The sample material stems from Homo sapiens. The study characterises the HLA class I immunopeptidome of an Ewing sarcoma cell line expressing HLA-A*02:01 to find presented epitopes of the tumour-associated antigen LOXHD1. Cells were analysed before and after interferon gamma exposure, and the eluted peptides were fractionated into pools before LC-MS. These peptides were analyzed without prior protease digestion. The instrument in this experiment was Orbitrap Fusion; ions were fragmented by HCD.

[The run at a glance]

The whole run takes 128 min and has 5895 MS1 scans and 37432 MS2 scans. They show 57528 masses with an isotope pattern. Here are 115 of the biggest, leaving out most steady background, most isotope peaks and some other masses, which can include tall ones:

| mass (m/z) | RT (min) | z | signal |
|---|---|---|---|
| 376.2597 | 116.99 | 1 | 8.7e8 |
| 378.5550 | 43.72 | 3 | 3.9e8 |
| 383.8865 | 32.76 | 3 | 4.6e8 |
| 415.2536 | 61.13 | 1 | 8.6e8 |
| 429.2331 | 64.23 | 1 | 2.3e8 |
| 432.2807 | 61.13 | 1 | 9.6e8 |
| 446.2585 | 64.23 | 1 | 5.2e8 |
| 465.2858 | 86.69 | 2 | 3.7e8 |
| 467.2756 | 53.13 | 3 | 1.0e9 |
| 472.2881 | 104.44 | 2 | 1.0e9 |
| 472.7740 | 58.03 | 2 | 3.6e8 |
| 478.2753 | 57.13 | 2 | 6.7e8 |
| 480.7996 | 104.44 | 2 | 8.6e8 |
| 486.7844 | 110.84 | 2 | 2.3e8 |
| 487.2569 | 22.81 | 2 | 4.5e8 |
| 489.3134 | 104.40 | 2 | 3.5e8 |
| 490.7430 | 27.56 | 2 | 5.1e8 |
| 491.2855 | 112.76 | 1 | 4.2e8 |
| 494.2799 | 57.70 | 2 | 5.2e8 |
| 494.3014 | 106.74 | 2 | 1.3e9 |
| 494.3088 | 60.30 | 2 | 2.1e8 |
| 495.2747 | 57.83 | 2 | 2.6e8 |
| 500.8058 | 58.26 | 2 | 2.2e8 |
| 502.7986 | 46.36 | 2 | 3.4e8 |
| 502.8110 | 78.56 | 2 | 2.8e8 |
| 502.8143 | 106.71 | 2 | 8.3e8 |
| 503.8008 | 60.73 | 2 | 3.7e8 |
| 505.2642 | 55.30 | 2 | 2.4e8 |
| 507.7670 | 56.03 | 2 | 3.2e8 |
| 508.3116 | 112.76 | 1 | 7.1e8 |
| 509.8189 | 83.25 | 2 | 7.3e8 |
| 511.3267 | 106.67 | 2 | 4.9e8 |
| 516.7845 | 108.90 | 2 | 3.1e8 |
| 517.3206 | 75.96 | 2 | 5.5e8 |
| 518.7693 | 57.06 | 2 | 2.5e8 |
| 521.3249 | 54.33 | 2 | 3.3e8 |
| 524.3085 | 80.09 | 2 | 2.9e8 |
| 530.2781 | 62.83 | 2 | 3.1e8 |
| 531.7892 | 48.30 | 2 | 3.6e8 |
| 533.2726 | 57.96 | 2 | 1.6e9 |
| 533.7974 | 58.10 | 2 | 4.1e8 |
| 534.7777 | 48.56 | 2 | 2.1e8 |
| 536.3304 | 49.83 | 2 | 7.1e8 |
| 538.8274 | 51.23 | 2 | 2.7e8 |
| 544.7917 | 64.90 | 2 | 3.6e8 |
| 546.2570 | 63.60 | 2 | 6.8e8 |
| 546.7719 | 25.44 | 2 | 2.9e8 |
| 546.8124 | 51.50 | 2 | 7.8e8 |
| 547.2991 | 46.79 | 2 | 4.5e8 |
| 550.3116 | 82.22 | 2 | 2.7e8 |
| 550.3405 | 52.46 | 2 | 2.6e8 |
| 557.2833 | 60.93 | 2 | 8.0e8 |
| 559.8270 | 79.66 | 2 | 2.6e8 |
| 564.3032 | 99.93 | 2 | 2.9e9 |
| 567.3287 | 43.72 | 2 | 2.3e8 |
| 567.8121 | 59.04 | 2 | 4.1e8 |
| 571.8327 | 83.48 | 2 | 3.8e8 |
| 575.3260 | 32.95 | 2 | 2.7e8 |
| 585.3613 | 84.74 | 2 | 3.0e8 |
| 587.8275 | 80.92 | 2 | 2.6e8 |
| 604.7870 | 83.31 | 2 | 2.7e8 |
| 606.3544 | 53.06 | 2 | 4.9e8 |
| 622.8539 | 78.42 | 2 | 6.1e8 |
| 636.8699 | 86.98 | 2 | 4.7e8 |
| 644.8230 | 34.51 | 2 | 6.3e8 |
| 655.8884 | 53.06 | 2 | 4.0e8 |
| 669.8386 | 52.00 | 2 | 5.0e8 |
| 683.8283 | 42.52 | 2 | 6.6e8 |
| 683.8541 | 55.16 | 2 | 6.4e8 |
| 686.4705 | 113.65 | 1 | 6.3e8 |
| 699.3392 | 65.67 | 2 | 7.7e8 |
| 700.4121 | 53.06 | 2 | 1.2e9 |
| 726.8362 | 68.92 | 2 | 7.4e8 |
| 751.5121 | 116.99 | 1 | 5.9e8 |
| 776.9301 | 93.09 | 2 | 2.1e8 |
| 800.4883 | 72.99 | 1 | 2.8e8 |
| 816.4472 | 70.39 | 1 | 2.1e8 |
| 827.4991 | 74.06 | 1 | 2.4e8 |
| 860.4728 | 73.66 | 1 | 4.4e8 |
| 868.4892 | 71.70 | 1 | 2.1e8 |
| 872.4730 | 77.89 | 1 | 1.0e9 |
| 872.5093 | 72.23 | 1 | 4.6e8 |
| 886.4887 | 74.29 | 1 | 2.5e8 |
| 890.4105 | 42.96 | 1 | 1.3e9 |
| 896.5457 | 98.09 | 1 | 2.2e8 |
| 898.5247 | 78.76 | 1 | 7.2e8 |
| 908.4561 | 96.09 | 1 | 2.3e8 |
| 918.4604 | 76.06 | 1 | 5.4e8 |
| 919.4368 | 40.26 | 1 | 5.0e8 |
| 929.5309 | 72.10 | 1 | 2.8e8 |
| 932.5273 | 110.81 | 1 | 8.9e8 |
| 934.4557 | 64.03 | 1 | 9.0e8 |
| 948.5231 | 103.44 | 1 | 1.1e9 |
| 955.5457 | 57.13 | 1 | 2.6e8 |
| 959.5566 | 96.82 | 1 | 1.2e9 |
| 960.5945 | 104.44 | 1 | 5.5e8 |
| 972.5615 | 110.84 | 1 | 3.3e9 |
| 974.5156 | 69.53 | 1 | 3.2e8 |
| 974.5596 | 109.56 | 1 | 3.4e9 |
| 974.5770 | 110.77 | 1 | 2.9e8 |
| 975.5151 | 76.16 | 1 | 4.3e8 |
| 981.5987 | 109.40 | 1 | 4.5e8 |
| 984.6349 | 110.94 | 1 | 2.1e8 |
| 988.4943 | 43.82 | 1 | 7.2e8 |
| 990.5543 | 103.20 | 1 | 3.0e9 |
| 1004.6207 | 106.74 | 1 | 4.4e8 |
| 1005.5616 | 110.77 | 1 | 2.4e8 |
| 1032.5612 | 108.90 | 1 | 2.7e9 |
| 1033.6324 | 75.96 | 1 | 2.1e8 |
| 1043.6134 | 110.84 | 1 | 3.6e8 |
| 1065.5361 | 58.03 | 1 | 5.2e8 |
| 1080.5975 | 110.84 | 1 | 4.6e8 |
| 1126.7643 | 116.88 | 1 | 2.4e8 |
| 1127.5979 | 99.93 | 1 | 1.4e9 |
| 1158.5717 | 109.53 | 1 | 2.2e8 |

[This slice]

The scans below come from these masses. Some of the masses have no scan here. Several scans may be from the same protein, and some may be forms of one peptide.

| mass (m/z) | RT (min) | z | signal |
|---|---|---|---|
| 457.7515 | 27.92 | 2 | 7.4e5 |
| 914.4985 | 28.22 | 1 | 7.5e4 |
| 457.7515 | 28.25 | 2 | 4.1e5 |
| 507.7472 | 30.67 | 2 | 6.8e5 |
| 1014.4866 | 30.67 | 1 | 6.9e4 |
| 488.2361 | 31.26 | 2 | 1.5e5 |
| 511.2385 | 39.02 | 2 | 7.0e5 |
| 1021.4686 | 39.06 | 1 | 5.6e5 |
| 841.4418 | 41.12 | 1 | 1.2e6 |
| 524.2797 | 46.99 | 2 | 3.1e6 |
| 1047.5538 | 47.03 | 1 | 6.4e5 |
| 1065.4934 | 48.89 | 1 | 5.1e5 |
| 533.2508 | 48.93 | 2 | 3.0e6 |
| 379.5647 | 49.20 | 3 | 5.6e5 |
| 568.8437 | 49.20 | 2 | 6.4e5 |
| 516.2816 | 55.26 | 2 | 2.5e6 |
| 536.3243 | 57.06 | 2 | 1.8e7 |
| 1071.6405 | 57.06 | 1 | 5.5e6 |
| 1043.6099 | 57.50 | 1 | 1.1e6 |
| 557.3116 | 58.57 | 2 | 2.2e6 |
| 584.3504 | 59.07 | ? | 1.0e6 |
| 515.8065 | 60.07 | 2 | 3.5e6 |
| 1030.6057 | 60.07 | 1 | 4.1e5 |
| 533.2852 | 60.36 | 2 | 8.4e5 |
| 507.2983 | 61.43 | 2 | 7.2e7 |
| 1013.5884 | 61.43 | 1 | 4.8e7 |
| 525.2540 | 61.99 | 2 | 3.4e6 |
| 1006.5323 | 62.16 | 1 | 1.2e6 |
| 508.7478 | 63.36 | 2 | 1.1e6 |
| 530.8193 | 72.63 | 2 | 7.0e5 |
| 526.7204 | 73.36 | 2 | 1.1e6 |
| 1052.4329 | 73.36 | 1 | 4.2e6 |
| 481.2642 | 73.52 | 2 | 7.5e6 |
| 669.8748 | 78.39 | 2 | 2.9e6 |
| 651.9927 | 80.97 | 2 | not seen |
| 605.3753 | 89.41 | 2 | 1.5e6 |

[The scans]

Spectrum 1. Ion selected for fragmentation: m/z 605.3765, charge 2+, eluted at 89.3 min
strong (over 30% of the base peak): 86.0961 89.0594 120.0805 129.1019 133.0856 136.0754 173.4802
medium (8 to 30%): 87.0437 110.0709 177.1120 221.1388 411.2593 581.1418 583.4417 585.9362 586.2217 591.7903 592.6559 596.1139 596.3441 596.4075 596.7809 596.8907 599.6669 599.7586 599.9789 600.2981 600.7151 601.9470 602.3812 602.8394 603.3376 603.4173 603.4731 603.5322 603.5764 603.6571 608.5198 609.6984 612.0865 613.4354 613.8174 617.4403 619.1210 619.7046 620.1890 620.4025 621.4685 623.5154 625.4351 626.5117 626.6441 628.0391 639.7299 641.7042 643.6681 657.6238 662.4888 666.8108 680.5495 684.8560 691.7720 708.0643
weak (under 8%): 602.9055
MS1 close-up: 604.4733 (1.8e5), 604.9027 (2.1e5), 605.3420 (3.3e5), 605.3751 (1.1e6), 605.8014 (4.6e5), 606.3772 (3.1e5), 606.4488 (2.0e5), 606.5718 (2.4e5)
Labelled peaks: no assignments
Top candidate: no reliable match

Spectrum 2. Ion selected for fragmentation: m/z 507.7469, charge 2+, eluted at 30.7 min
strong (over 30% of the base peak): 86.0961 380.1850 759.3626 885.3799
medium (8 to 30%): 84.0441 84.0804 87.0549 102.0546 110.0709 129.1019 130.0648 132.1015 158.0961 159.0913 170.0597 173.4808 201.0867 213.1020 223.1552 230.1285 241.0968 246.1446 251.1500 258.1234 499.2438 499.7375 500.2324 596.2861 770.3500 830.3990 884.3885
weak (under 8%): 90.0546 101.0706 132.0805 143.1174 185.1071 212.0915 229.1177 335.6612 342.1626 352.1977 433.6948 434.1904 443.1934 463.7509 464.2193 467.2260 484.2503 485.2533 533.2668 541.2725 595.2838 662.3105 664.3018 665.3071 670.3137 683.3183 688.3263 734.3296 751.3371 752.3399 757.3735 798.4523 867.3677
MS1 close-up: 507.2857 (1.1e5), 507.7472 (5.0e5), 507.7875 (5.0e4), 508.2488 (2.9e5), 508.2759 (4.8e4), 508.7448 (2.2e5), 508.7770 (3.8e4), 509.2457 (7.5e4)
Labelled peaks:
y1: 132.1015
y2: 246.1446
b2: 251.1500
b3: 352.1977
b4: 467.2260
b5: 595.2838
y2-NH3: 229.1177
b6-H2O: 664.3018
b7-H2O: 751.3371
a2: 223.1552
immonium Q-NH3: 84.0441
immonium L/I: 86.0961
immonium N: 87.0549
immonium Q: 101.0706
immonium H: 110.0709
Top candidate: HLTDQSSNL
Est. probability: 0.99
Source protein: Lysine-specific demethylase 2A (KDM2A, Q9Y2K7)

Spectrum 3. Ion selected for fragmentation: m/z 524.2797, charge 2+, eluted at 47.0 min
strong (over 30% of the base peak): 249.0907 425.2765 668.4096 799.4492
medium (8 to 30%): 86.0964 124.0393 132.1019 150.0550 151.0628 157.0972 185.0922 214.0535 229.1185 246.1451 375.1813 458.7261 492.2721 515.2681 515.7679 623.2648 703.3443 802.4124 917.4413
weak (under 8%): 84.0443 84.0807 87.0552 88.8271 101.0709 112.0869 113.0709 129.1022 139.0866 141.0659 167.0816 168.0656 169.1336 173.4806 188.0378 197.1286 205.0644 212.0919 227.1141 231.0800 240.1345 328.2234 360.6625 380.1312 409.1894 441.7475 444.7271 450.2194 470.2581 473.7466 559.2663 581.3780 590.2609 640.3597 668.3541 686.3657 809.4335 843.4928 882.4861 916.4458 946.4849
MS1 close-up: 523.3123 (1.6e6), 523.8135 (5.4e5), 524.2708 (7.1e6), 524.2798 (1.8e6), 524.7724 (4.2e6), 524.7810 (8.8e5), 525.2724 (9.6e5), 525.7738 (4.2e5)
Labelled peaks:
y1: 132.1019
y2: 246.1451
y7: 843.4928
b2: 205.0644
b5: 590.2609
b6: 703.3443
b7: 802.4124
y2-NH3: 229.1185
b2-CH4SO: 141.0659
b8-NH3^2: 450.2194
precursor-H2O^2: 515.2681
precursor-NH3^2: 515.7679
immonium E-H2O: 84.0443
immonium K-NH3: 84.0807
immonium L/I: 86.0964
immonium N: 87.0552
immonium Q: 101.0709
Top candidate: GM[Oxidation]QKELVNL
Est. probability: 0.98
Source protein: ATP-dependent DNA/RNA helicase DHX36 (DHX36, Q9H2U1)
Probable co-eluting peptide: TM[Oxidation]MSRPPVL/2 at m/z 524.27, with b2 249.0907, y3 328.2234, b3 380.1312, y4 425.2765, y5 581.3780, b5 623.2648, y6 668.4096, y7 799.4492, y8 946.4849

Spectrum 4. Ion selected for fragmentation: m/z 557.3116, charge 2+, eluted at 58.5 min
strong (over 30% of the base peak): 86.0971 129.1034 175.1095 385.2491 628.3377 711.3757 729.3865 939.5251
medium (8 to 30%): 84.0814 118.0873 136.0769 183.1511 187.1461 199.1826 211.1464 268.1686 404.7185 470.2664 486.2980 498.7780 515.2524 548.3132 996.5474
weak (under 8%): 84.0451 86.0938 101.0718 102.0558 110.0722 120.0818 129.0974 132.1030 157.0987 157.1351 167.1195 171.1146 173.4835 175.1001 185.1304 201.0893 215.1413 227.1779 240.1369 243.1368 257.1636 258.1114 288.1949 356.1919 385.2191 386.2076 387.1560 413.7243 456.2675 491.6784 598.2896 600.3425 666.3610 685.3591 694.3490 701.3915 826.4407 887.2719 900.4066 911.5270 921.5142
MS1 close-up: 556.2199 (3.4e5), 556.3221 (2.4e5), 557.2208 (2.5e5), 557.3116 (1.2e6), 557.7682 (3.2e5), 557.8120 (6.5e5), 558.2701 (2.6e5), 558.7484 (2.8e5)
Labelled peaks:
y1: 118.0873
y2: 175.1095
y3: 288.1949
y4: 385.2491
y5: 486.2980
b2: 257.1636
b3: 386.2076
b4: 515.2524
b5: 628.3377
b6: 729.3865
b7: 826.4407
b7^2: 413.7243
b8: 939.5251
b8^2: 470.2664
b9: 996.5474
b9^2: 498.7780
y2-H2O: 157.0987
b2-NH3: 240.1369
b6-H2O: 711.3757
b6-H2O^2: 356.1919
b7-H2O^2: 404.7185
b8-H2O: 921.5142
a5: 600.3425
a6: 701.3915
a8: 911.5270
precursor-H2O^2: 548.3132
int(LG): 171.1146
int(PL-CO): 183.1511
int(LT-CO): 187.1461
int(PL): 211.1464
int(LT): 215.1413
int(EL): 243.1368
int(QE): 258.1114
int(PLG): 268.1686
int(QEE): 387.1560
immonium E-H2O: 84.0451
immonium K-NH3: 84.0814
immonium L/I: 86.0971
immonium Q: 101.0718
immonium E: 102.0558
Top candidate: KQEELTPLGV
Est. probability: 0.99
Source protein: ATP-dependent DNA/RNA helicase DHX36 (DHX36, Q9H2U1)

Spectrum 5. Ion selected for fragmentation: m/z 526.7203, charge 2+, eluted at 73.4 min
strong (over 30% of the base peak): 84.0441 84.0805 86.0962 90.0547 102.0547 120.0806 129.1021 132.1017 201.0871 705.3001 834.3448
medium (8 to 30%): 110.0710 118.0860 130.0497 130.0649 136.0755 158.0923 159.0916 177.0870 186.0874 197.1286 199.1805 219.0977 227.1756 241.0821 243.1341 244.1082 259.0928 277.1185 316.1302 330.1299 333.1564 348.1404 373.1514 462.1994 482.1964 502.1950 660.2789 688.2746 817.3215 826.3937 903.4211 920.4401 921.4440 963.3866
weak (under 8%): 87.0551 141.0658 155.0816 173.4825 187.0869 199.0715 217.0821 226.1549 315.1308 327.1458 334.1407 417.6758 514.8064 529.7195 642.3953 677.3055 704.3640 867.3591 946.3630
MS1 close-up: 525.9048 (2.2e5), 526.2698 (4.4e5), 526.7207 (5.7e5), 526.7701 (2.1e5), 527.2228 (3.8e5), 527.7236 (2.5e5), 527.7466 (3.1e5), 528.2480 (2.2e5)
Labelled peaks:
y1: 90.0547
y2: 219.0977
y3: 348.1404
y7: 867.3591
b2: 186.0874
b3: 333.1564
b4: 462.1994
b6: 705.3001
b7: 834.3448
b8: 963.3866
y2-H2O: 201.0871
y3-H2O: 330.1299
b3-NH3: 316.1302
b5-NH3: 502.1950
b6-NH3: 688.2746
b7-NH3: 817.3215
b8-NH3: 946.3630
a1: 87.0551
a2: 158.0923
a6: 677.3055
int(FEG): 334.1407
int(EGW): 373.1514
immonium E-H2O: 84.0441
immonium E: 102.0547
immonium F: 120.0806
immonium W: 159.0916
Top candidate: NAFEGWEEA
Est. probability: 0.99
Source protein: ATP-dependent DNA/RNA helicase DHX36 (DHX36, Q9H2U1)

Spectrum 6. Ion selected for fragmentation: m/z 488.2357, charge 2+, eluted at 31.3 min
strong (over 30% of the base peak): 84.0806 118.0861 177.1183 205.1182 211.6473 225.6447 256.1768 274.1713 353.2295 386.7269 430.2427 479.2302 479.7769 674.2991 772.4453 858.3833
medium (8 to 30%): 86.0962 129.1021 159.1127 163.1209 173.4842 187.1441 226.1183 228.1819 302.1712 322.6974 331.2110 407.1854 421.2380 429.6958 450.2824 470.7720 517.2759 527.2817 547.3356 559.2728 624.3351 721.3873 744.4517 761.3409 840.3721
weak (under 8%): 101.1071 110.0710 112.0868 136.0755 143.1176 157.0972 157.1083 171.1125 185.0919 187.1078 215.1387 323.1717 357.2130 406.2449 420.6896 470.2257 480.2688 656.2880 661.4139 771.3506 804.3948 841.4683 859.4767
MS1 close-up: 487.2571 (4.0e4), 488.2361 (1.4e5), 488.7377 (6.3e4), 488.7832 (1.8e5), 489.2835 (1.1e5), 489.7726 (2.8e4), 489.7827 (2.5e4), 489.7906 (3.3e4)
Labelled peaks:
y1: 118.0861
y2: 205.1182
y3: 302.1712
b3: 357.2130
b5: 559.2728
b6: 674.2991
b7: 771.3506
b8: 858.3833
b8^2: 429.6958
y2-H2O: 187.1078
b6-H2O: 656.2880
b8-H2O: 840.3721
b8-H2O^2: 420.6896
a1: 101.1071
precursor-H2O^2: 479.2302
immonium K-NH3: 84.0806
immonium L/I: 86.0962
Top candidate: KLDSDDPSV
Est. probability: 0.99
Source protein: Histone-lysine N-methyltransferase 2C (KMT2C, Q8NEZ4)
Probable co-eluting peptide: RVPPPPQSV/2 at m/z 488.78, with b2 256.1768, b3 353.2295, b4 450.2824, y5 527.2817, b5 547.3356, y6 624.3351, y7 721.3873, b7 772.4453, b8 859.4767

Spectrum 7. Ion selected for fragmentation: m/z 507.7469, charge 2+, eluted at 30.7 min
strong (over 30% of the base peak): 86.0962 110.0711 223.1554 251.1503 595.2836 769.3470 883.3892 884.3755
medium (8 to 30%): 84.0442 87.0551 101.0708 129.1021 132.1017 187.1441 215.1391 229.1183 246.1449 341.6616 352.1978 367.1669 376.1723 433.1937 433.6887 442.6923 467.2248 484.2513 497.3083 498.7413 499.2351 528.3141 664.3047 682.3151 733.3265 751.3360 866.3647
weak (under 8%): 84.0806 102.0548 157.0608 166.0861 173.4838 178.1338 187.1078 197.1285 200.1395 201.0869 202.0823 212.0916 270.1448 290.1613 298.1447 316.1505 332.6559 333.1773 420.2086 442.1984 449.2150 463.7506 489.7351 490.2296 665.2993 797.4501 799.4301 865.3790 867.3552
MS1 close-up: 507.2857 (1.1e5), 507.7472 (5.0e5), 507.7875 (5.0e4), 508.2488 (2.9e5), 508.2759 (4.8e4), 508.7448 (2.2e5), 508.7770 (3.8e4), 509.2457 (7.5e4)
The same precursor as scan 2 and at about the same time. Recurring here: scan 2's b2, b3, b4, b5, y1 and y2.
Labelled peaks:
y1: 132.1017
y2: 246.1449
y3: 333.1773
y4: 420.2086
b2: 251.1503
b3: 352.1978
b4: 467.2248
b5: 595.2836
b5^2: 298.1447
b6: 682.3151
b6^2: 341.6616
b7: 769.3470
b8: 883.3892
b8^2: 442.1984
y2-NH3: 229.1183
y3-NH3: 316.1505
b4-H2O: 449.2150
b6-H2O: 664.3047
b6-H2O^2: 332.6559
b7-H2O: 751.3360
b7-H2O^2: 376.1723
b8-H2O: 865.3790
b8-NH3: 866.3647
b8-H2O^2: 433.1937
b8-NH3^2: 433.6887
a2: 223.1554
precursor-H2O^2: 498.7413
precursor-NH3^2: 499.2351
int(LT-CO): 187.1441
int(LT-H2O): 197.1285
int(SN): 202.0823
int(LT): 215.1391
immonium Q-NH3: 84.0442
immonium L/I: 86.0962
immonium N: 87.0551
immonium Q: 101.0708
immonium H: 110.0711
Top candidate: HLTDQSSNL
Est. probability: 0.99
Source protein: Lysine-specific demethylase 2A (KDM2A, Q9Y2K7)

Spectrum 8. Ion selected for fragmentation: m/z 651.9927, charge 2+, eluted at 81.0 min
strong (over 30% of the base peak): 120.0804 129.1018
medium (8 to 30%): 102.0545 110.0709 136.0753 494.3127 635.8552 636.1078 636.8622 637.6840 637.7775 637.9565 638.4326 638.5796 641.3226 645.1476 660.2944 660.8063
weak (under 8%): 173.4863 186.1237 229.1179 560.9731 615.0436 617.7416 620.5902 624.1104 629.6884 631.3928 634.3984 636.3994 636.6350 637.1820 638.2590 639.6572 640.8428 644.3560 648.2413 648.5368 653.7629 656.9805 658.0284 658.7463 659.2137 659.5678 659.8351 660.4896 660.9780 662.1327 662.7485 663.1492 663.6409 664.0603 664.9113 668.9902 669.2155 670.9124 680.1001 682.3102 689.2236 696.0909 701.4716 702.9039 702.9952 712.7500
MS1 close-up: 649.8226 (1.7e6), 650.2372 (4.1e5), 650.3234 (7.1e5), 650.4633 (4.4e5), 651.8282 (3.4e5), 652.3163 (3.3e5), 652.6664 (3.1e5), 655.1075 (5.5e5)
Labelled peaks: no assignments
Top candidate: unknown

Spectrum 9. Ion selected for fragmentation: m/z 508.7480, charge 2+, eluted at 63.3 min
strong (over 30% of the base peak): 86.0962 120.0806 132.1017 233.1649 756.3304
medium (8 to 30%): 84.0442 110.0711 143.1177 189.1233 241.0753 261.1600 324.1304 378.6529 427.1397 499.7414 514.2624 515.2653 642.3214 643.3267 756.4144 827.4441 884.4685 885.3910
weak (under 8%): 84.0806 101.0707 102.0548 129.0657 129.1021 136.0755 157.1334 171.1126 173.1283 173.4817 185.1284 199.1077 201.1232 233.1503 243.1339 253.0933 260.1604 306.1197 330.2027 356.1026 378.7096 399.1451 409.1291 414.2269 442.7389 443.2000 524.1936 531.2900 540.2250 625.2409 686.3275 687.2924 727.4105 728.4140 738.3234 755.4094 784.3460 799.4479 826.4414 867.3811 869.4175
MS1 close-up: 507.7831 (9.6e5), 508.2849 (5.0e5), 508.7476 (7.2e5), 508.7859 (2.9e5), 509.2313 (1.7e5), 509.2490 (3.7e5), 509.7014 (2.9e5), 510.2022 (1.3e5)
Labelled peaks:
y1: 132.1017
y2: 233.1503
y3: 330.2027
y7: 756.3304
y8: 869.4175
b2: 261.1600
b6: 687.2924
b7: 784.3460
b8: 885.3910
b8^2: 443.2000
y7-H2O: 738.3234
b8-H2O: 867.3811
a2: 233.1649
precursor-H2O^2: 499.7414
int(IA-CO): 157.1334
int(PT-CO): 171.1126
int(IA): 185.1284
int(PT): 199.1077
int(HC): 241.0753
int(DH): 253.0933
int(ADH): 324.1304
int(DHC): 356.1026
int(ADHC): 427.1397
immonium L/I: 86.0962
immonium H: 110.0711
immonium F: 120.0806
Top candidate: FIADHCPTL
Est. probability: 0.99
Source protein: COP9 signalosome complex subunit 1 (GPS1, Q13098)
Probable co-eluting peptide: RLEDQLAGL/2 at m/z 507.78, with y2 189.1233, y3 260.1604, b4 514.2624, b5 642.3214, b6 755.4094, b7 826.4414

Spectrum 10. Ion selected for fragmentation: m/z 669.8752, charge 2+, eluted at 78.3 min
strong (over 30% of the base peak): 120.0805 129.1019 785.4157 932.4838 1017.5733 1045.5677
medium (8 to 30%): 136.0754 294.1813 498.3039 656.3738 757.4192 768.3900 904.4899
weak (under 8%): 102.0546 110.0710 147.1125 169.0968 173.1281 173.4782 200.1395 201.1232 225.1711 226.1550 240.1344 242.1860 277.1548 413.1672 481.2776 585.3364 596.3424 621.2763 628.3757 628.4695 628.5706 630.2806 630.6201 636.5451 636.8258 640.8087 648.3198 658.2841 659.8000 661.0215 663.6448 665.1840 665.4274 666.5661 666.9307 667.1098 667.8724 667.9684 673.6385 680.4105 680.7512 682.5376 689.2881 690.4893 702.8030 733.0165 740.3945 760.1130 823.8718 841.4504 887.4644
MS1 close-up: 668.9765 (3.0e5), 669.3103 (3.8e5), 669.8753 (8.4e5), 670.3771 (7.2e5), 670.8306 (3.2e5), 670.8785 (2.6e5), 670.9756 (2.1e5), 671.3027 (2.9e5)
Labelled peaks:
y2: 294.1813
y7: 841.4504
b4: 498.3039
b5: 585.3364
b6: 656.3738
b7: 785.4157
b8: 932.4838
b9: 1045.5677
y2-NH3: 277.1548
b4-NH3: 481.2776
b7-NH3: 768.3900
a6: 628.3757
a7: 757.4192
a8: 904.4899
a9: 1017.5733
int(IK): 242.1860
immonium E: 102.0546
immonium F: 120.0805
Top candidate: RILDSAEFIKF
Est. probability: 0.99
Source protein: General transcription factor II-I (GTF2I, P78347)

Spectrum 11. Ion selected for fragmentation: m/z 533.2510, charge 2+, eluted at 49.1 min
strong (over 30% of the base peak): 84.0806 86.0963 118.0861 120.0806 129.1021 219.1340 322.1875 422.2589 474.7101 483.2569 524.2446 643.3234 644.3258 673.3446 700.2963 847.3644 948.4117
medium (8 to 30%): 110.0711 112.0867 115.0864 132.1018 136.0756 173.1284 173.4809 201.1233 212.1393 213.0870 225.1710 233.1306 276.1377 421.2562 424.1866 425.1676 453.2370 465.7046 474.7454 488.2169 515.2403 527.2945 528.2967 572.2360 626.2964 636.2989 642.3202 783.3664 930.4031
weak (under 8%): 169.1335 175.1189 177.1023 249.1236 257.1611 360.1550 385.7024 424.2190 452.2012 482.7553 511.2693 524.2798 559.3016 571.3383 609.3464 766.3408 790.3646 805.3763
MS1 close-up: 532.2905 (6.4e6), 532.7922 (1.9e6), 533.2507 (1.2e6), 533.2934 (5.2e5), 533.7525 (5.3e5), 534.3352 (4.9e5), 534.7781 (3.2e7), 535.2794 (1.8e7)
Labelled peaks:
y1: 118.0861
y2: 219.1340
y7: 790.3646
b2: 276.1377
b4: 488.2169
b6: 700.2963
b7: 847.3644
b7^2: 424.1866
b8: 948.4117
b8^2: 474.7101
y2-H2O: 201.1233
b2-CH4SO: 212.1393
b4-CH4SO: 424.2190
b6-CH4SO: 636.2989
b7-CH4SO: 783.3664
b8-H2O: 930.4031
b8-H2O^2: 465.7046
precursor-H2O^2: 524.2446
int(PD): 213.0870
int(FT): 249.1236
int(PDF): 360.1550
int(PDPD): 425.1676
int(PDPDF): 572.2360
immonium K-NH3: 84.0806
immonium F: 120.0806
Top candidate: KM[Oxidation]PDPDFTV
Est. probability: 0.99
Source protein: Lysine-specific demethylase 2A (KDM2A, Q9Y2K7) (or a close relative)

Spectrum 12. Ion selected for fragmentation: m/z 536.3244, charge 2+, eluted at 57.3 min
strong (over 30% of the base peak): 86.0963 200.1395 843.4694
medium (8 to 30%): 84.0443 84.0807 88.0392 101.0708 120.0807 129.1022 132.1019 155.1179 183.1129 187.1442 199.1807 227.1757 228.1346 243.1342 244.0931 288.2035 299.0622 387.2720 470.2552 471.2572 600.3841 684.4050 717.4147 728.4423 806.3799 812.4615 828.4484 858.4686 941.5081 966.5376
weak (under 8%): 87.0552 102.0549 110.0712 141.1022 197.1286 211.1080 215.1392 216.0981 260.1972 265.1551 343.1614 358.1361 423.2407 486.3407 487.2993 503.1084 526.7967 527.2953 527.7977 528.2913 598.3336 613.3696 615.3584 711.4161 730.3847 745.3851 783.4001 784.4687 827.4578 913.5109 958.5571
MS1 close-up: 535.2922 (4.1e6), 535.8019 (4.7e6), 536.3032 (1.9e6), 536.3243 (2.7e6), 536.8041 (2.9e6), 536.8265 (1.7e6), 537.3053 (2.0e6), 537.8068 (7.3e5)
Labelled peaks:
y1: 132.1019
y2: 260.1972
y6: 717.4147
y7^2: 423.2407
y8: 958.5571
b2: 227.1757
y7-H2O: 827.4578
y7-NH3: 828.4484
a2: 199.1807
immonium Q-NH3: 84.0443
immonium K-NH3: 84.0807
immonium L/I: 86.0963
immonium D: 88.0392
immonium Q: 101.0708
Top candidate: LIQDITQKL
Est. probability: 0.99
Source protein: Ezrin (EZR, P15311)
Probable co-eluting peptide: TLLREAQEL/2 at m/z 536.80, with b2 215.1392, b5 613.3696, b6 684.4050, y6 745.3851, b7 812.4615, y7 858.4686, b8 941.5081

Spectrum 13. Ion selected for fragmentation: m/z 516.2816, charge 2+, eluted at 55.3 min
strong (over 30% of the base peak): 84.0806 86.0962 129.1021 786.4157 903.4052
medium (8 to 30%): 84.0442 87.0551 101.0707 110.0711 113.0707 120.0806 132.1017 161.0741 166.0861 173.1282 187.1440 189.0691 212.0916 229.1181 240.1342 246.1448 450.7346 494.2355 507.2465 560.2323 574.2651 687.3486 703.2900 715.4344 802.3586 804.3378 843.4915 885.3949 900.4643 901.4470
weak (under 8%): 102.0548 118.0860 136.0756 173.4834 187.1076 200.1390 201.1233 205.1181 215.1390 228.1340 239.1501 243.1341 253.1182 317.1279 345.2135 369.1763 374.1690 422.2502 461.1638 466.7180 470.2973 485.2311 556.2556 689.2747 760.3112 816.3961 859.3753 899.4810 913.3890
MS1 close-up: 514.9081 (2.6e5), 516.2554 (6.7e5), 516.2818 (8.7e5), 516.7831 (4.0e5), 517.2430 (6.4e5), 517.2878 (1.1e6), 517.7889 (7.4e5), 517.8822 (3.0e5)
Relative to scan 3, this peptide measures about 16.00 Da lighter. Recurring here: scan 3's y1, y2 and y7. Shifted by that mass: that scan's b2 to 189.0691, b5 to 574.2651, b6 to 687.3486, b7 to 786.4157.
Labelled peaks:
y1: 132.1017
y2: 246.1448
y3: 345.2135
y6: 715.4344
y7: 843.4915
y7^2: 422.2502
b2: 189.0691
b3: 317.1279
b5: 574.2651
b6: 687.3486
b7: 786.4157
b8: 900.4643
b8^2: 450.7346
y2-H2O: 228.1340
y2-NH3: 229.1181
b5-H2O: 556.2556
a2: 161.0741
int(KELV): 470.2973
immonium E-H2O: 84.0442
immonium K-NH3: 84.0806
immonium L/I: 86.0962
immonium N: 87.0551
immonium Q: 101.0707
immonium E: 102.0548
Top candidate: GMQKELVNL
Est. probability: 0.99
Source protein: ATP-dependent DNA/RNA helicase DHX36 (DHX36, Q9H2U1)

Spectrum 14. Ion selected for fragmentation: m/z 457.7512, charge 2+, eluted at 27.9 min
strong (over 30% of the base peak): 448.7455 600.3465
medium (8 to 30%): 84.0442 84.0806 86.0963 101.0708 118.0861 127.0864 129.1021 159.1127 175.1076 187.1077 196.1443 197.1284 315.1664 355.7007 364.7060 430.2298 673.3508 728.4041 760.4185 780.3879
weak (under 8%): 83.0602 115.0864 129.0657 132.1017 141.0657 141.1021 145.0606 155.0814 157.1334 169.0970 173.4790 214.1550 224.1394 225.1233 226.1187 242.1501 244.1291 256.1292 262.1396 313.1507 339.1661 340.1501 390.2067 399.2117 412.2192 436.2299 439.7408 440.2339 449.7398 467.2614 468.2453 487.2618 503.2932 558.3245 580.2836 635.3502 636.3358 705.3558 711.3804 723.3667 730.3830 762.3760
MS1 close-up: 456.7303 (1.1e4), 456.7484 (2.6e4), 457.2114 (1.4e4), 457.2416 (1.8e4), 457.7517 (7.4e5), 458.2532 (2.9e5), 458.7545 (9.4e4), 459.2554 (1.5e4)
Labelled peaks:
y1: 118.0861
y2: 175.1076
y3: 262.1396
y5: 430.2298
y6: 558.3245
y7: 673.3508
b2: 242.1501
b8^2: 399.2117
y3-H2O: 244.1291
y4-H2O: 315.1664
y5-H2O: 412.2192
b2-H2O: 224.1394
b2-NH3: 225.1233
b3-H2O: 339.1661
b3-NH3: 340.1501
b4-H2O: 467.2614
b4-NH3: 468.2453
b6-H2O: 635.3502
b6-NH3: 636.3358
b7-NH3: 723.3667
b8-NH3: 780.3879
b8-H2O^2: 390.2067
a1: 101.0708
a2: 214.1550
precursor-H2O^2: 448.7455
int(PA-CO): 141.1021
int(SG): 145.0606
int(PA): 169.0970
int(PAS): 256.1292
int(PASG): 313.1507
immonium Q-NH3: 84.0442
immonium K-NH3: 84.0806
immonium L/I: 86.0963
Top candidate: QLDKPASGV
Est. probability: 0.99
Source protein: General transcription factor II-I (GTF2I, P78347)

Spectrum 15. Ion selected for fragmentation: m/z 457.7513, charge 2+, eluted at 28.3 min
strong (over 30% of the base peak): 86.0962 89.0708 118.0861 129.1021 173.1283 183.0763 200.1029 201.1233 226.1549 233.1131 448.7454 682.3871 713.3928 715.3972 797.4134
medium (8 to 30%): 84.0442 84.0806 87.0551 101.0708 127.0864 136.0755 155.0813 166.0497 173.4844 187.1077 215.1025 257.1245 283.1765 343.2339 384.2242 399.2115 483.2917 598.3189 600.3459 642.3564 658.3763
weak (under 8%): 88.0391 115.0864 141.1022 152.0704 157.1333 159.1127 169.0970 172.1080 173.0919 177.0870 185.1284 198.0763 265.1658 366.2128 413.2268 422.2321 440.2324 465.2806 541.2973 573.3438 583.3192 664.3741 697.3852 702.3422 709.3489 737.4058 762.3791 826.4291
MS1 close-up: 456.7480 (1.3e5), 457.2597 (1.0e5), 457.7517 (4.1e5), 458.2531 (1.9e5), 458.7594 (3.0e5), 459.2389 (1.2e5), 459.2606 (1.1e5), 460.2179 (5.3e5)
Labelled peaks:
y1: 118.0861
y2: 233.1131
y6: 658.3763
y7: 715.3972
y8^2: 422.2321
b2: 200.1029
b3: 257.1245
b6: 583.3192
b7: 682.3871
b8: 797.4134
b8^2: 399.2115
y2-H2O: 215.1025
y7-H2O: 697.3852
y8-NH3: 826.4291
y8-H2O^2: 413.2268
b2-NH3: 183.0763
b7-H2O: 664.3741
a2: 172.1080
precursor-H2O^2: 448.7454
int(GP-CO): 127.0864
int(GP): 155.0813
int(TV-CO): 173.1283
int(TV): 201.1233
int(PK): 226.1549
int(GPK): 283.1765
int(GPKT): 384.2242
int(PKTVD): 541.2973
immonium Q-NH3: 84.0442
immonium K-NH3: 84.0806
immonium D: 88.0391
immonium Q: 101.0708
Top candidate: AQGPKTVDV
Est. probability: 0.99
Source protein: Histone-lysine N-methyltransferase 2C (KMT2C, Q8NEZ4)

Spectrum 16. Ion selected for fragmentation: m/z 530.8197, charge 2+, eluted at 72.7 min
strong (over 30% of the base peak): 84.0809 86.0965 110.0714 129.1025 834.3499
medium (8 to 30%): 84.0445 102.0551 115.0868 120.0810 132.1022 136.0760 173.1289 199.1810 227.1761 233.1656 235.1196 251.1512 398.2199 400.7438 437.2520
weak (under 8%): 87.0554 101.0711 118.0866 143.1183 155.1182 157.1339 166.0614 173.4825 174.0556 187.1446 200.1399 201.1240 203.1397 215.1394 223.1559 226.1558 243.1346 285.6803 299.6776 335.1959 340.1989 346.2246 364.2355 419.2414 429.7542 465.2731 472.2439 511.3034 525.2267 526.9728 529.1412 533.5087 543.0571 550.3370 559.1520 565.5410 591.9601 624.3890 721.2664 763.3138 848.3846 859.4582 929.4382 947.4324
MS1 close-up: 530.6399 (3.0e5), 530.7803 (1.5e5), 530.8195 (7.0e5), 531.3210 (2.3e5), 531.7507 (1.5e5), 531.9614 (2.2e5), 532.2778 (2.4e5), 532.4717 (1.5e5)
Labelled peaks:
y1: 132.1022
y2: 203.1397
y3: 340.1989
y4: 437.2520
y5: 550.3370
y7^2: 400.7438
b3: 398.2199
b4: 511.3034
b5: 624.3890
b7^2: 429.7542
b8^2: 465.2731
y4-H2O: 419.2414
a2: 233.1656
int(LHL): 364.2355
immonium L/I: 86.0965
immonium H: 110.0714
immonium F: 120.0810
Top candidate: FLHLIPHAL
Est. probability: 0.99
Source protein: Zinc transporter SLC39A7 (SLC39A7, Q92504)

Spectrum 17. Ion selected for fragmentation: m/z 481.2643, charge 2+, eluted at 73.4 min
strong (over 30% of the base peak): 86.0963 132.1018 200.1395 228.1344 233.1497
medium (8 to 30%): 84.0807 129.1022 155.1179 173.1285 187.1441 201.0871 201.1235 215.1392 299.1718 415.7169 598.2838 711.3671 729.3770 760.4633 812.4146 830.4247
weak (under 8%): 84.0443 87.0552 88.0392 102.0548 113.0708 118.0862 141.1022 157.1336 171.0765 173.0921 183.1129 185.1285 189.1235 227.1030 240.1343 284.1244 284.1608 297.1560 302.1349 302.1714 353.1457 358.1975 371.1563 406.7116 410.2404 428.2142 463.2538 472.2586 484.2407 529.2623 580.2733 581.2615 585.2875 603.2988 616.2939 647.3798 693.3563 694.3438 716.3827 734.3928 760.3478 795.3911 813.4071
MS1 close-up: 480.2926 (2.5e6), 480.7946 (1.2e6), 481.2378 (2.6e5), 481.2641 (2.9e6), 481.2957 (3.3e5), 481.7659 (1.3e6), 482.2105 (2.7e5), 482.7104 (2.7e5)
Labelled peaks:
y1: 132.1018
y2: 233.1497
y7: 734.3928
b2: 228.1344
b3: 299.1718
b4: 428.2142
b5: 529.2623
b6: 616.2939
b7: 729.3770
b8: 830.4247
y2-H2O: 215.1392
y7-H2O: 716.3827
b6-H2O: 598.2838
b7-H2O: 711.3671
b8-H2O: 812.4146
b8-NH3: 813.4071
a1: 87.0552
a2: 200.1395
precursor-H2O^2: 472.2586
int(IA-CO): 157.1336
int(AE-CO): 173.0921
int(SL-CO): 173.1285
int(SL-H2O): 183.1129
int(IA): 185.1285
int(AE): 201.0871
int(SL): 201.1235
int(AET-H2O): 284.1244
int(TSL-H2O): 284.1608
int(AET): 302.1349
int(TSL): 302.1714
immonium E-H2O: 84.0443
immonium L/I: 86.0963
immonium E: 102.0548
Top candidate: NIAETSLTI
Est. probability: 0.50
Alternative assignments: NIAETSITI, probability 0.50
Source protein: ATP-dependent DNA/RNA helicase DHX36 (DHX36, Q9H2U1) (or a close relative)

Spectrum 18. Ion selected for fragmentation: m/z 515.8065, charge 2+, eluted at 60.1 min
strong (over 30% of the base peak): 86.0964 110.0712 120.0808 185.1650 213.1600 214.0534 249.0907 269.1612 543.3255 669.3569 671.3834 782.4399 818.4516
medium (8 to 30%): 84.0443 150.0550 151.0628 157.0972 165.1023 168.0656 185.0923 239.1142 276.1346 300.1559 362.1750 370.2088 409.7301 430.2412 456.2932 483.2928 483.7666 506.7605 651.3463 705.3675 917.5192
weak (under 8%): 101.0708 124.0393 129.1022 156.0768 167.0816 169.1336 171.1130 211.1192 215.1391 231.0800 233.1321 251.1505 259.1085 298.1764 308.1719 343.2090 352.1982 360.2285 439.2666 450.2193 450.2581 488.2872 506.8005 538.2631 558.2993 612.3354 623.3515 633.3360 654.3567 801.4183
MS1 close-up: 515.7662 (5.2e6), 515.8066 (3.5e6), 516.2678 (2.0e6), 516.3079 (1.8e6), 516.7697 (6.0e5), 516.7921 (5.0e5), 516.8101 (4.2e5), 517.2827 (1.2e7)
Labelled peaks:
y4: 456.2932
y5: 543.3255
y6: 671.3834
y7: 818.4516
y7^2: 409.7301
y8: 917.5192
b2: 213.1600
b3: 360.2285
b4: 488.2872
b8^2: 450.2581
y4-NH3: 439.2666
y7-NH3: 801.4183
b6-H2O: 654.3567
a2: 185.1650
precursor-H2O^2: 506.8005
int(SP-CO): 157.0972
int(SP-H2O): 167.0816
int(SP): 185.0923
int(FQ): 276.1346
immonium Q-NH3: 84.0443
immonium L/I: 86.0964
immonium Q: 101.0708
immonium F: 120.0808
Top candidate: IVFQSPARI
Est. probability: 0.99
Source protein: ATP-dependent DNA/RNA helicase DHX36 (DHX36, Q9H2U1)
Probable co-eluting peptide: TM[Oxidation]LGEITHL/2 at m/z 515.77, with b2 249.0907, y2 269.1612, b3 362.1750, y3 370.2088, y4 483.2928, y5 612.3354, y6 669.3569, y7 782.4399

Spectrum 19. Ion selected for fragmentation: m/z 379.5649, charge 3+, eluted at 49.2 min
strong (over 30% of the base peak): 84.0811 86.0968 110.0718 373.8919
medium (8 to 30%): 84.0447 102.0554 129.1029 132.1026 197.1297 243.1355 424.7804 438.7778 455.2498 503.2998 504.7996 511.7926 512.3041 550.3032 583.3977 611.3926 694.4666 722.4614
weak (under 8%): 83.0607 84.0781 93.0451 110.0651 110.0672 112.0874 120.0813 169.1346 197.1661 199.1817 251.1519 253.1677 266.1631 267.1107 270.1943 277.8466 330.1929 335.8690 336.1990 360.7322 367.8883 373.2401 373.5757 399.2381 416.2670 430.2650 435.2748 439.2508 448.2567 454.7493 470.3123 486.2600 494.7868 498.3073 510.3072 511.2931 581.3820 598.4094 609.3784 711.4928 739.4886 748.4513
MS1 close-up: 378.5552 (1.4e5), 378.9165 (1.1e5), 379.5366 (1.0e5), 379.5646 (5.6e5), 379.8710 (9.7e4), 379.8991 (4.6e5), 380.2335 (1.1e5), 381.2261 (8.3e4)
Labelled peaks:
y1: 132.1026
y4: 511.2931
y7^2: 448.2567
y8^2: 504.7996
b6: 739.4886
b7^2: 438.7778
b8^2: 503.2998
y2-H2O: 243.1355
y7-H2O^2: 439.2508
b4-NH3: 510.3072
b5-NH3: 609.3784
b6-NH3: 722.4614
b7-NH3^2: 430.2650
b8-NH3^2: 494.7868
a6: 711.4928
precursor-NH3^3: 373.8919
int(LH): 251.1519
int(HE): 267.1107
int(LR): 270.1943
int(LRE): 399.2381
int(LREV): 498.3073
immonium E-H2O: 84.0447
immonium K-NH3: 84.0811
immonium L/I: 86.0968
immonium E: 102.0554
immonium H: 110.0718
immonium R-NH3: 112.0874
Top candidate: KLREVLHEL
Est. probability: 0.99
Source protein: V-type proton ATPase subunit C 1 (ATP6V1C1, P21283)

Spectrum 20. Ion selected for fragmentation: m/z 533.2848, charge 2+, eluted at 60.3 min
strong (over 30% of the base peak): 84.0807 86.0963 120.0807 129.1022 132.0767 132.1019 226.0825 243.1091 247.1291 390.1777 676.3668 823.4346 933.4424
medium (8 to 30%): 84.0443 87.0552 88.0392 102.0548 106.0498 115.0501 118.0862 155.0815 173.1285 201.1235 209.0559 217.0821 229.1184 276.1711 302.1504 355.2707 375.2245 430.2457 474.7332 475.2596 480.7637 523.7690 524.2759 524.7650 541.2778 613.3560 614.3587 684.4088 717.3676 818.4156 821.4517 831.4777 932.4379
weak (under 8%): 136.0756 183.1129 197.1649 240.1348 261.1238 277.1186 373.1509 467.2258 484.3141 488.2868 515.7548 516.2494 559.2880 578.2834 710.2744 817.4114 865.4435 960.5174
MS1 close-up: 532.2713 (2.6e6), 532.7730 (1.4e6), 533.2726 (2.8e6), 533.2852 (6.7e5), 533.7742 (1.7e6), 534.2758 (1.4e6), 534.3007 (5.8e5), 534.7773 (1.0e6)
Labelled peaks:
y1: 106.0498
y5: 578.2834
b4: 488.2868
b6: 684.4088
b7: 831.4777
b8: 960.5174
b8^2: 480.7637
y1-H2O: 88.0392
y2-H2O: 217.0821
precursor-H2O^2: 524.2759
immonium E-H2O: 84.0443
immonium K-NH3: 84.0807
immonium E: 102.0548
immonium F: 120.0807
immonium Y: 136.0756
Top candidate: KVPYPVFES
Est. probability: 0.90
Source protein: General transcription factor II-I (GTF2I, P78347)
Probable co-eluting peptide: KLIEECTDL/2 at m/z 532.27, with y1 132.1019, y2 247.1291, b3 355.2707, b4 484.3141, b5 613.3560, b7 817.4114, b8 932.4379

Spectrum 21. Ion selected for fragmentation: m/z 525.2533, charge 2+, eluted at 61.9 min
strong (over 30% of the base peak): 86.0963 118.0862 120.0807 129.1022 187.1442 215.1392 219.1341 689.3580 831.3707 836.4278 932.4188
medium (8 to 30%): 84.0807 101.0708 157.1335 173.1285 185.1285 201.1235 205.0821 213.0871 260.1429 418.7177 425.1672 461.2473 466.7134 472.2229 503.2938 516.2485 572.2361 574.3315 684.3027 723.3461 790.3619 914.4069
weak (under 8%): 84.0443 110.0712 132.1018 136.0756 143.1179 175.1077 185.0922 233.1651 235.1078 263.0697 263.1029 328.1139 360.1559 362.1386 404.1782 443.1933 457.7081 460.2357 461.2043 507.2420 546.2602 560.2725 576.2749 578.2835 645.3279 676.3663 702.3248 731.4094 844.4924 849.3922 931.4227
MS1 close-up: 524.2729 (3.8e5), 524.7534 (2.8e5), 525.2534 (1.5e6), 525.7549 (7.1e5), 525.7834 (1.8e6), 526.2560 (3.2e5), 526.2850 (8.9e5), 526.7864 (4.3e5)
Relative to scan 11, this peptide measures about 16.00 Da lighter. The peaks in common include that scan's y1, y2 and y7. Shifted by that mass: that scan's b2 to 260.1429, b4 to 472.2229, b6 to 684.3027, b7 to 831.3707, b8 to 932.4188.
Labelled peaks:
y1: 118.0862
y2: 219.1341
y5: 578.2835
y7: 790.3619
b2: 260.1429
b4: 472.2229
b6: 684.3027
b7: 831.3707
b8: 932.4188
b8^2: 466.7134
y2-H2O: 201.1235
y5-H2O: 560.2725
b8-H2O: 914.4069
b8-H2O^2: 457.7081
precursor-H2O^2: 516.2485
int(DPD): 328.1139
int(PDF): 360.1559
int(PDPD): 425.1672
int(PDFT): 461.2043
int(PDPDF): 572.2361
immonium K-NH3: 84.0807
immonium F: 120.0807
Top candidate: KMPDPDFTV
Est. probability: 0.99
Source protein: Lysine-specific demethylase 2A (KDM2A, Q9Y2K7) (or a close relative)
Probable co-eluting peptide: ALVDM[Oxidation]VNDGV/2 at m/z 524.75, with y2 175.1077, b2 185.1285, y4 404.1782, b5 546.2602, b6 645.3279, b9 931.4227

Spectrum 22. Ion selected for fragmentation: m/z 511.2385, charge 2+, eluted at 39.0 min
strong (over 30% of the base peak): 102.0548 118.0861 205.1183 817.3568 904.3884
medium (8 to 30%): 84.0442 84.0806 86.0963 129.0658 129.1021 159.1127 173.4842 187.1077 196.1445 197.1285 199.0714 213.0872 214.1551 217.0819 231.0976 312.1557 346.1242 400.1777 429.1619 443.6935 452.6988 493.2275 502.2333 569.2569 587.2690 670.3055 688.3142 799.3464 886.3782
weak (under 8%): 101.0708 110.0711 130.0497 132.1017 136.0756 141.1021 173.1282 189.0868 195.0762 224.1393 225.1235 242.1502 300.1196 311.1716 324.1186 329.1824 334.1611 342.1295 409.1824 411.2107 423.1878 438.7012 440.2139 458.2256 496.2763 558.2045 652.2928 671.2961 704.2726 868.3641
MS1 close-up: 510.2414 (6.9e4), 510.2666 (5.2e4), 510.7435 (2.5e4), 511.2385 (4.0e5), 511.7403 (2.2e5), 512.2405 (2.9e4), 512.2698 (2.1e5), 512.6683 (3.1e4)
Labelled peaks:
y1: 118.0861
y2: 205.1183
y3: 334.1611
b2: 242.1502
b3: 329.1824
b4: 458.2256
b5: 587.2690
b6: 688.3142
b7: 817.3568
b8: 904.3884
y2-H2O: 187.1077
b2-H2O: 224.1393
b2-NH3: 225.1235
b3-H2O: 311.1716
b3-NH3: 312.1557
b4-H2O: 440.2139
b5-H2O: 569.2569
b6-H2O: 670.3055
b7-H2O: 799.3464
b8-H2O: 886.3782
a1: 101.0708
a2: 214.1551
precursor-H2O^2: 502.2333
int(SE-CO): 189.0868
int(SE-H2O): 199.0714
int(ET-H2O): 213.0872
int(SE): 217.0819
int(ET): 231.0976
int(SEE): 346.1242
immonium E-H2O: 84.0442
immonium L/I: 86.0963
immonium E: 102.0548
Top candidate: QISEETESV
Est. probability: 0.99
Source protein: E3 ubiquitin-protein ligase NEDD4 (NEDD4, P46934)

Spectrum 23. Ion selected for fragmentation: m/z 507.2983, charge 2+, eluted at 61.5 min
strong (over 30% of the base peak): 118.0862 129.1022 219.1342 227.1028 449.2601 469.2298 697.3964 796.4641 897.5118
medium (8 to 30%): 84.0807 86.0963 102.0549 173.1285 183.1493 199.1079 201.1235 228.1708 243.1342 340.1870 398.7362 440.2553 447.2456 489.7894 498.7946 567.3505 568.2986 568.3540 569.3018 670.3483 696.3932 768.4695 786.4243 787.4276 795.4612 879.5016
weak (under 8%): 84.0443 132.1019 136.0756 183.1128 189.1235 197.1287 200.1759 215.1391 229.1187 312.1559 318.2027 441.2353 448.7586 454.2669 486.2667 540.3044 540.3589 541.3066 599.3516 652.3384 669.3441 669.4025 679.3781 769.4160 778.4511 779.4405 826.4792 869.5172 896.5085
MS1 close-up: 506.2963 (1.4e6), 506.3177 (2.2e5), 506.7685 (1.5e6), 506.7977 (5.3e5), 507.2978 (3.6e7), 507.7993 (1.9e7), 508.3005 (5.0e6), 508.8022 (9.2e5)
Labelled peaks:
y1: 118.0862
y2: 219.1342
y3: 318.2027
y4: 447.2456
y7: 786.4243
b2: 228.1708
b4: 454.2669
b5: 567.3505
b6: 696.3932
b7: 795.4612
b8: 896.5085
b8^2: 448.7586
y2-H2O: 201.1235
b6-NH3^2: 340.1870
a2: 200.1759
int(PEIE): 469.2298
int(PEIEV): 568.2986
int(PEIEVT): 669.3441
immonium E-H2O: 84.0443
immonium K-NH3: 84.0807
immonium L/I: 86.0963
immonium E: 102.0549
Top candidate: KVPEIEVTV
Est. probability: 0.99
Source protein: General transcription factor II-I (GTF2I, P78347)

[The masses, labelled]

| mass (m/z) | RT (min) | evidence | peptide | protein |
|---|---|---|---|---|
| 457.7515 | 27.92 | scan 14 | QLDKPASGV | GTF2I |
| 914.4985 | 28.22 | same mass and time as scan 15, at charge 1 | AQGPKTVDV | KMT2C |
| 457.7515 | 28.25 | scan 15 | AQGPKTVDV | KMT2C |
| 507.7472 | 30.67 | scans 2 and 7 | HLTDQSSNL | KDM2A |
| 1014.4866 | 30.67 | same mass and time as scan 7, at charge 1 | HLTDQSSNL | KDM2A |
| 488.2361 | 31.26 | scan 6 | KLDSDDPSV | KMT2C |
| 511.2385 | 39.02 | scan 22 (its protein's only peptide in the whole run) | QISEETESV | NEDD4 (rests on one peptide) |
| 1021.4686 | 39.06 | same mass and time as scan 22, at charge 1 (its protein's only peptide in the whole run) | QISEETESV | NEDD4 (rests on one peptide) |
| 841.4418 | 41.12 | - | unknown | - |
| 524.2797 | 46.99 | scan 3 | GM[Oxidation]QKELVNL | DHX36 |
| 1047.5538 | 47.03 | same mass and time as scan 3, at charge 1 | GM[Oxidation]QKELVNL | DHX36 |
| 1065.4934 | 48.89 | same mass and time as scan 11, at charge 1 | KM[Oxidation]PDPDFTV | KDM2A (or a close relative) |
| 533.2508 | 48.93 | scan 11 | KM[Oxidation]PDPDFTV | KDM2A (or a close relative) |
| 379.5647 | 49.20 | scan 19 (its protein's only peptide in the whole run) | KLREVLHEL | ATP6V1C1 (rests on one peptide) |
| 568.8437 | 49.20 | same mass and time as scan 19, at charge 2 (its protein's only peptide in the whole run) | KLREVLHEL | ATP6V1C1 (rests on one peptide) |
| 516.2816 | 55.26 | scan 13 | GMQKELVNL | DHX36 |
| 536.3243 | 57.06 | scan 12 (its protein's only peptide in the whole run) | LIQDITQKL | EZR (rests on one peptide) |
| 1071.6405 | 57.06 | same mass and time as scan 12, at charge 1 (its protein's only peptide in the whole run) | LIQDITQKL | EZR (rests on one peptide) |
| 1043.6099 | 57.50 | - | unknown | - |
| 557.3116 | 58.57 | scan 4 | KQEELTPLGV | DHX36 |
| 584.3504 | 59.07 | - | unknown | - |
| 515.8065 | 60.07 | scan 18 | IVFQSPARI | DHX36 |
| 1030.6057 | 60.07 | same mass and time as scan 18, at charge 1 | IVFQSPARI | DHX36 |
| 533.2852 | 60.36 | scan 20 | KVPYPVFES | GTF2I |
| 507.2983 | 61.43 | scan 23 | KVPEIEVTV | GTF2I |
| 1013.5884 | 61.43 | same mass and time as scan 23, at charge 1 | KVPEIEVTV | GTF2I |
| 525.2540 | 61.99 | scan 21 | KMPDPDFTV | KDM2A (or a close relative) |
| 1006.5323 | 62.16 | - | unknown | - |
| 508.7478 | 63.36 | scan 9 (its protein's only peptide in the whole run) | FIADHCPTL | GPS1 (rests on one peptide) |
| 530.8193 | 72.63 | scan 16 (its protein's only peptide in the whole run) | FLHLIPHAL | SLC39A7 (rests on one peptide) |
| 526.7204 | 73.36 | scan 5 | NAFEGWEEA | DHX36 |
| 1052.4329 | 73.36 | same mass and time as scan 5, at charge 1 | NAFEGWEEA | DHX36 |
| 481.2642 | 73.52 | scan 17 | NIAETSLTI (I or L uncertain) | DHX36 (or a close relative) |
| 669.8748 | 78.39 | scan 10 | RILDSAEFIKF | GTF2I |
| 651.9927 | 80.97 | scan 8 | unknown | - |
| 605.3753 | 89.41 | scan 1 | unknown | - |

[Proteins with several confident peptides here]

- Scans 2, 7, 11 and 21: 2 peptides of Lysine-specific demethylase 2A (KDM2A, Q9Y2K7). These scans cover residues 87-95 and 1076-1084 of its 1162 residues. 1 of the peptides could also come from a close relative.
- Scans 3, 4, 5, 13, 17 and 18: 5 peptides of ATP-dependent DNA/RNA helicase DHX36 (DHX36, Q9H2U1). These scans cover residues 211-219, 552-560, 682-691, 761-769 and 934-942 of its 1008 residues. 1 of the peptides could also come from a close relative.
- Scans 6 and 15: 2 peptides of Histone-lysine N-methyltransferase 2C (KMT2C, Q8NEZ4). These scans cover residues 2688-2696 and 3963-3971 of its 4911 residues.
- Scans 10, 14, 20 and 23: 4 peptides of General transcription factor II-I (GTF2I, P78347). These scans cover residues 447-455, 594-602, 680-688 and 928-938 of its 998 residues.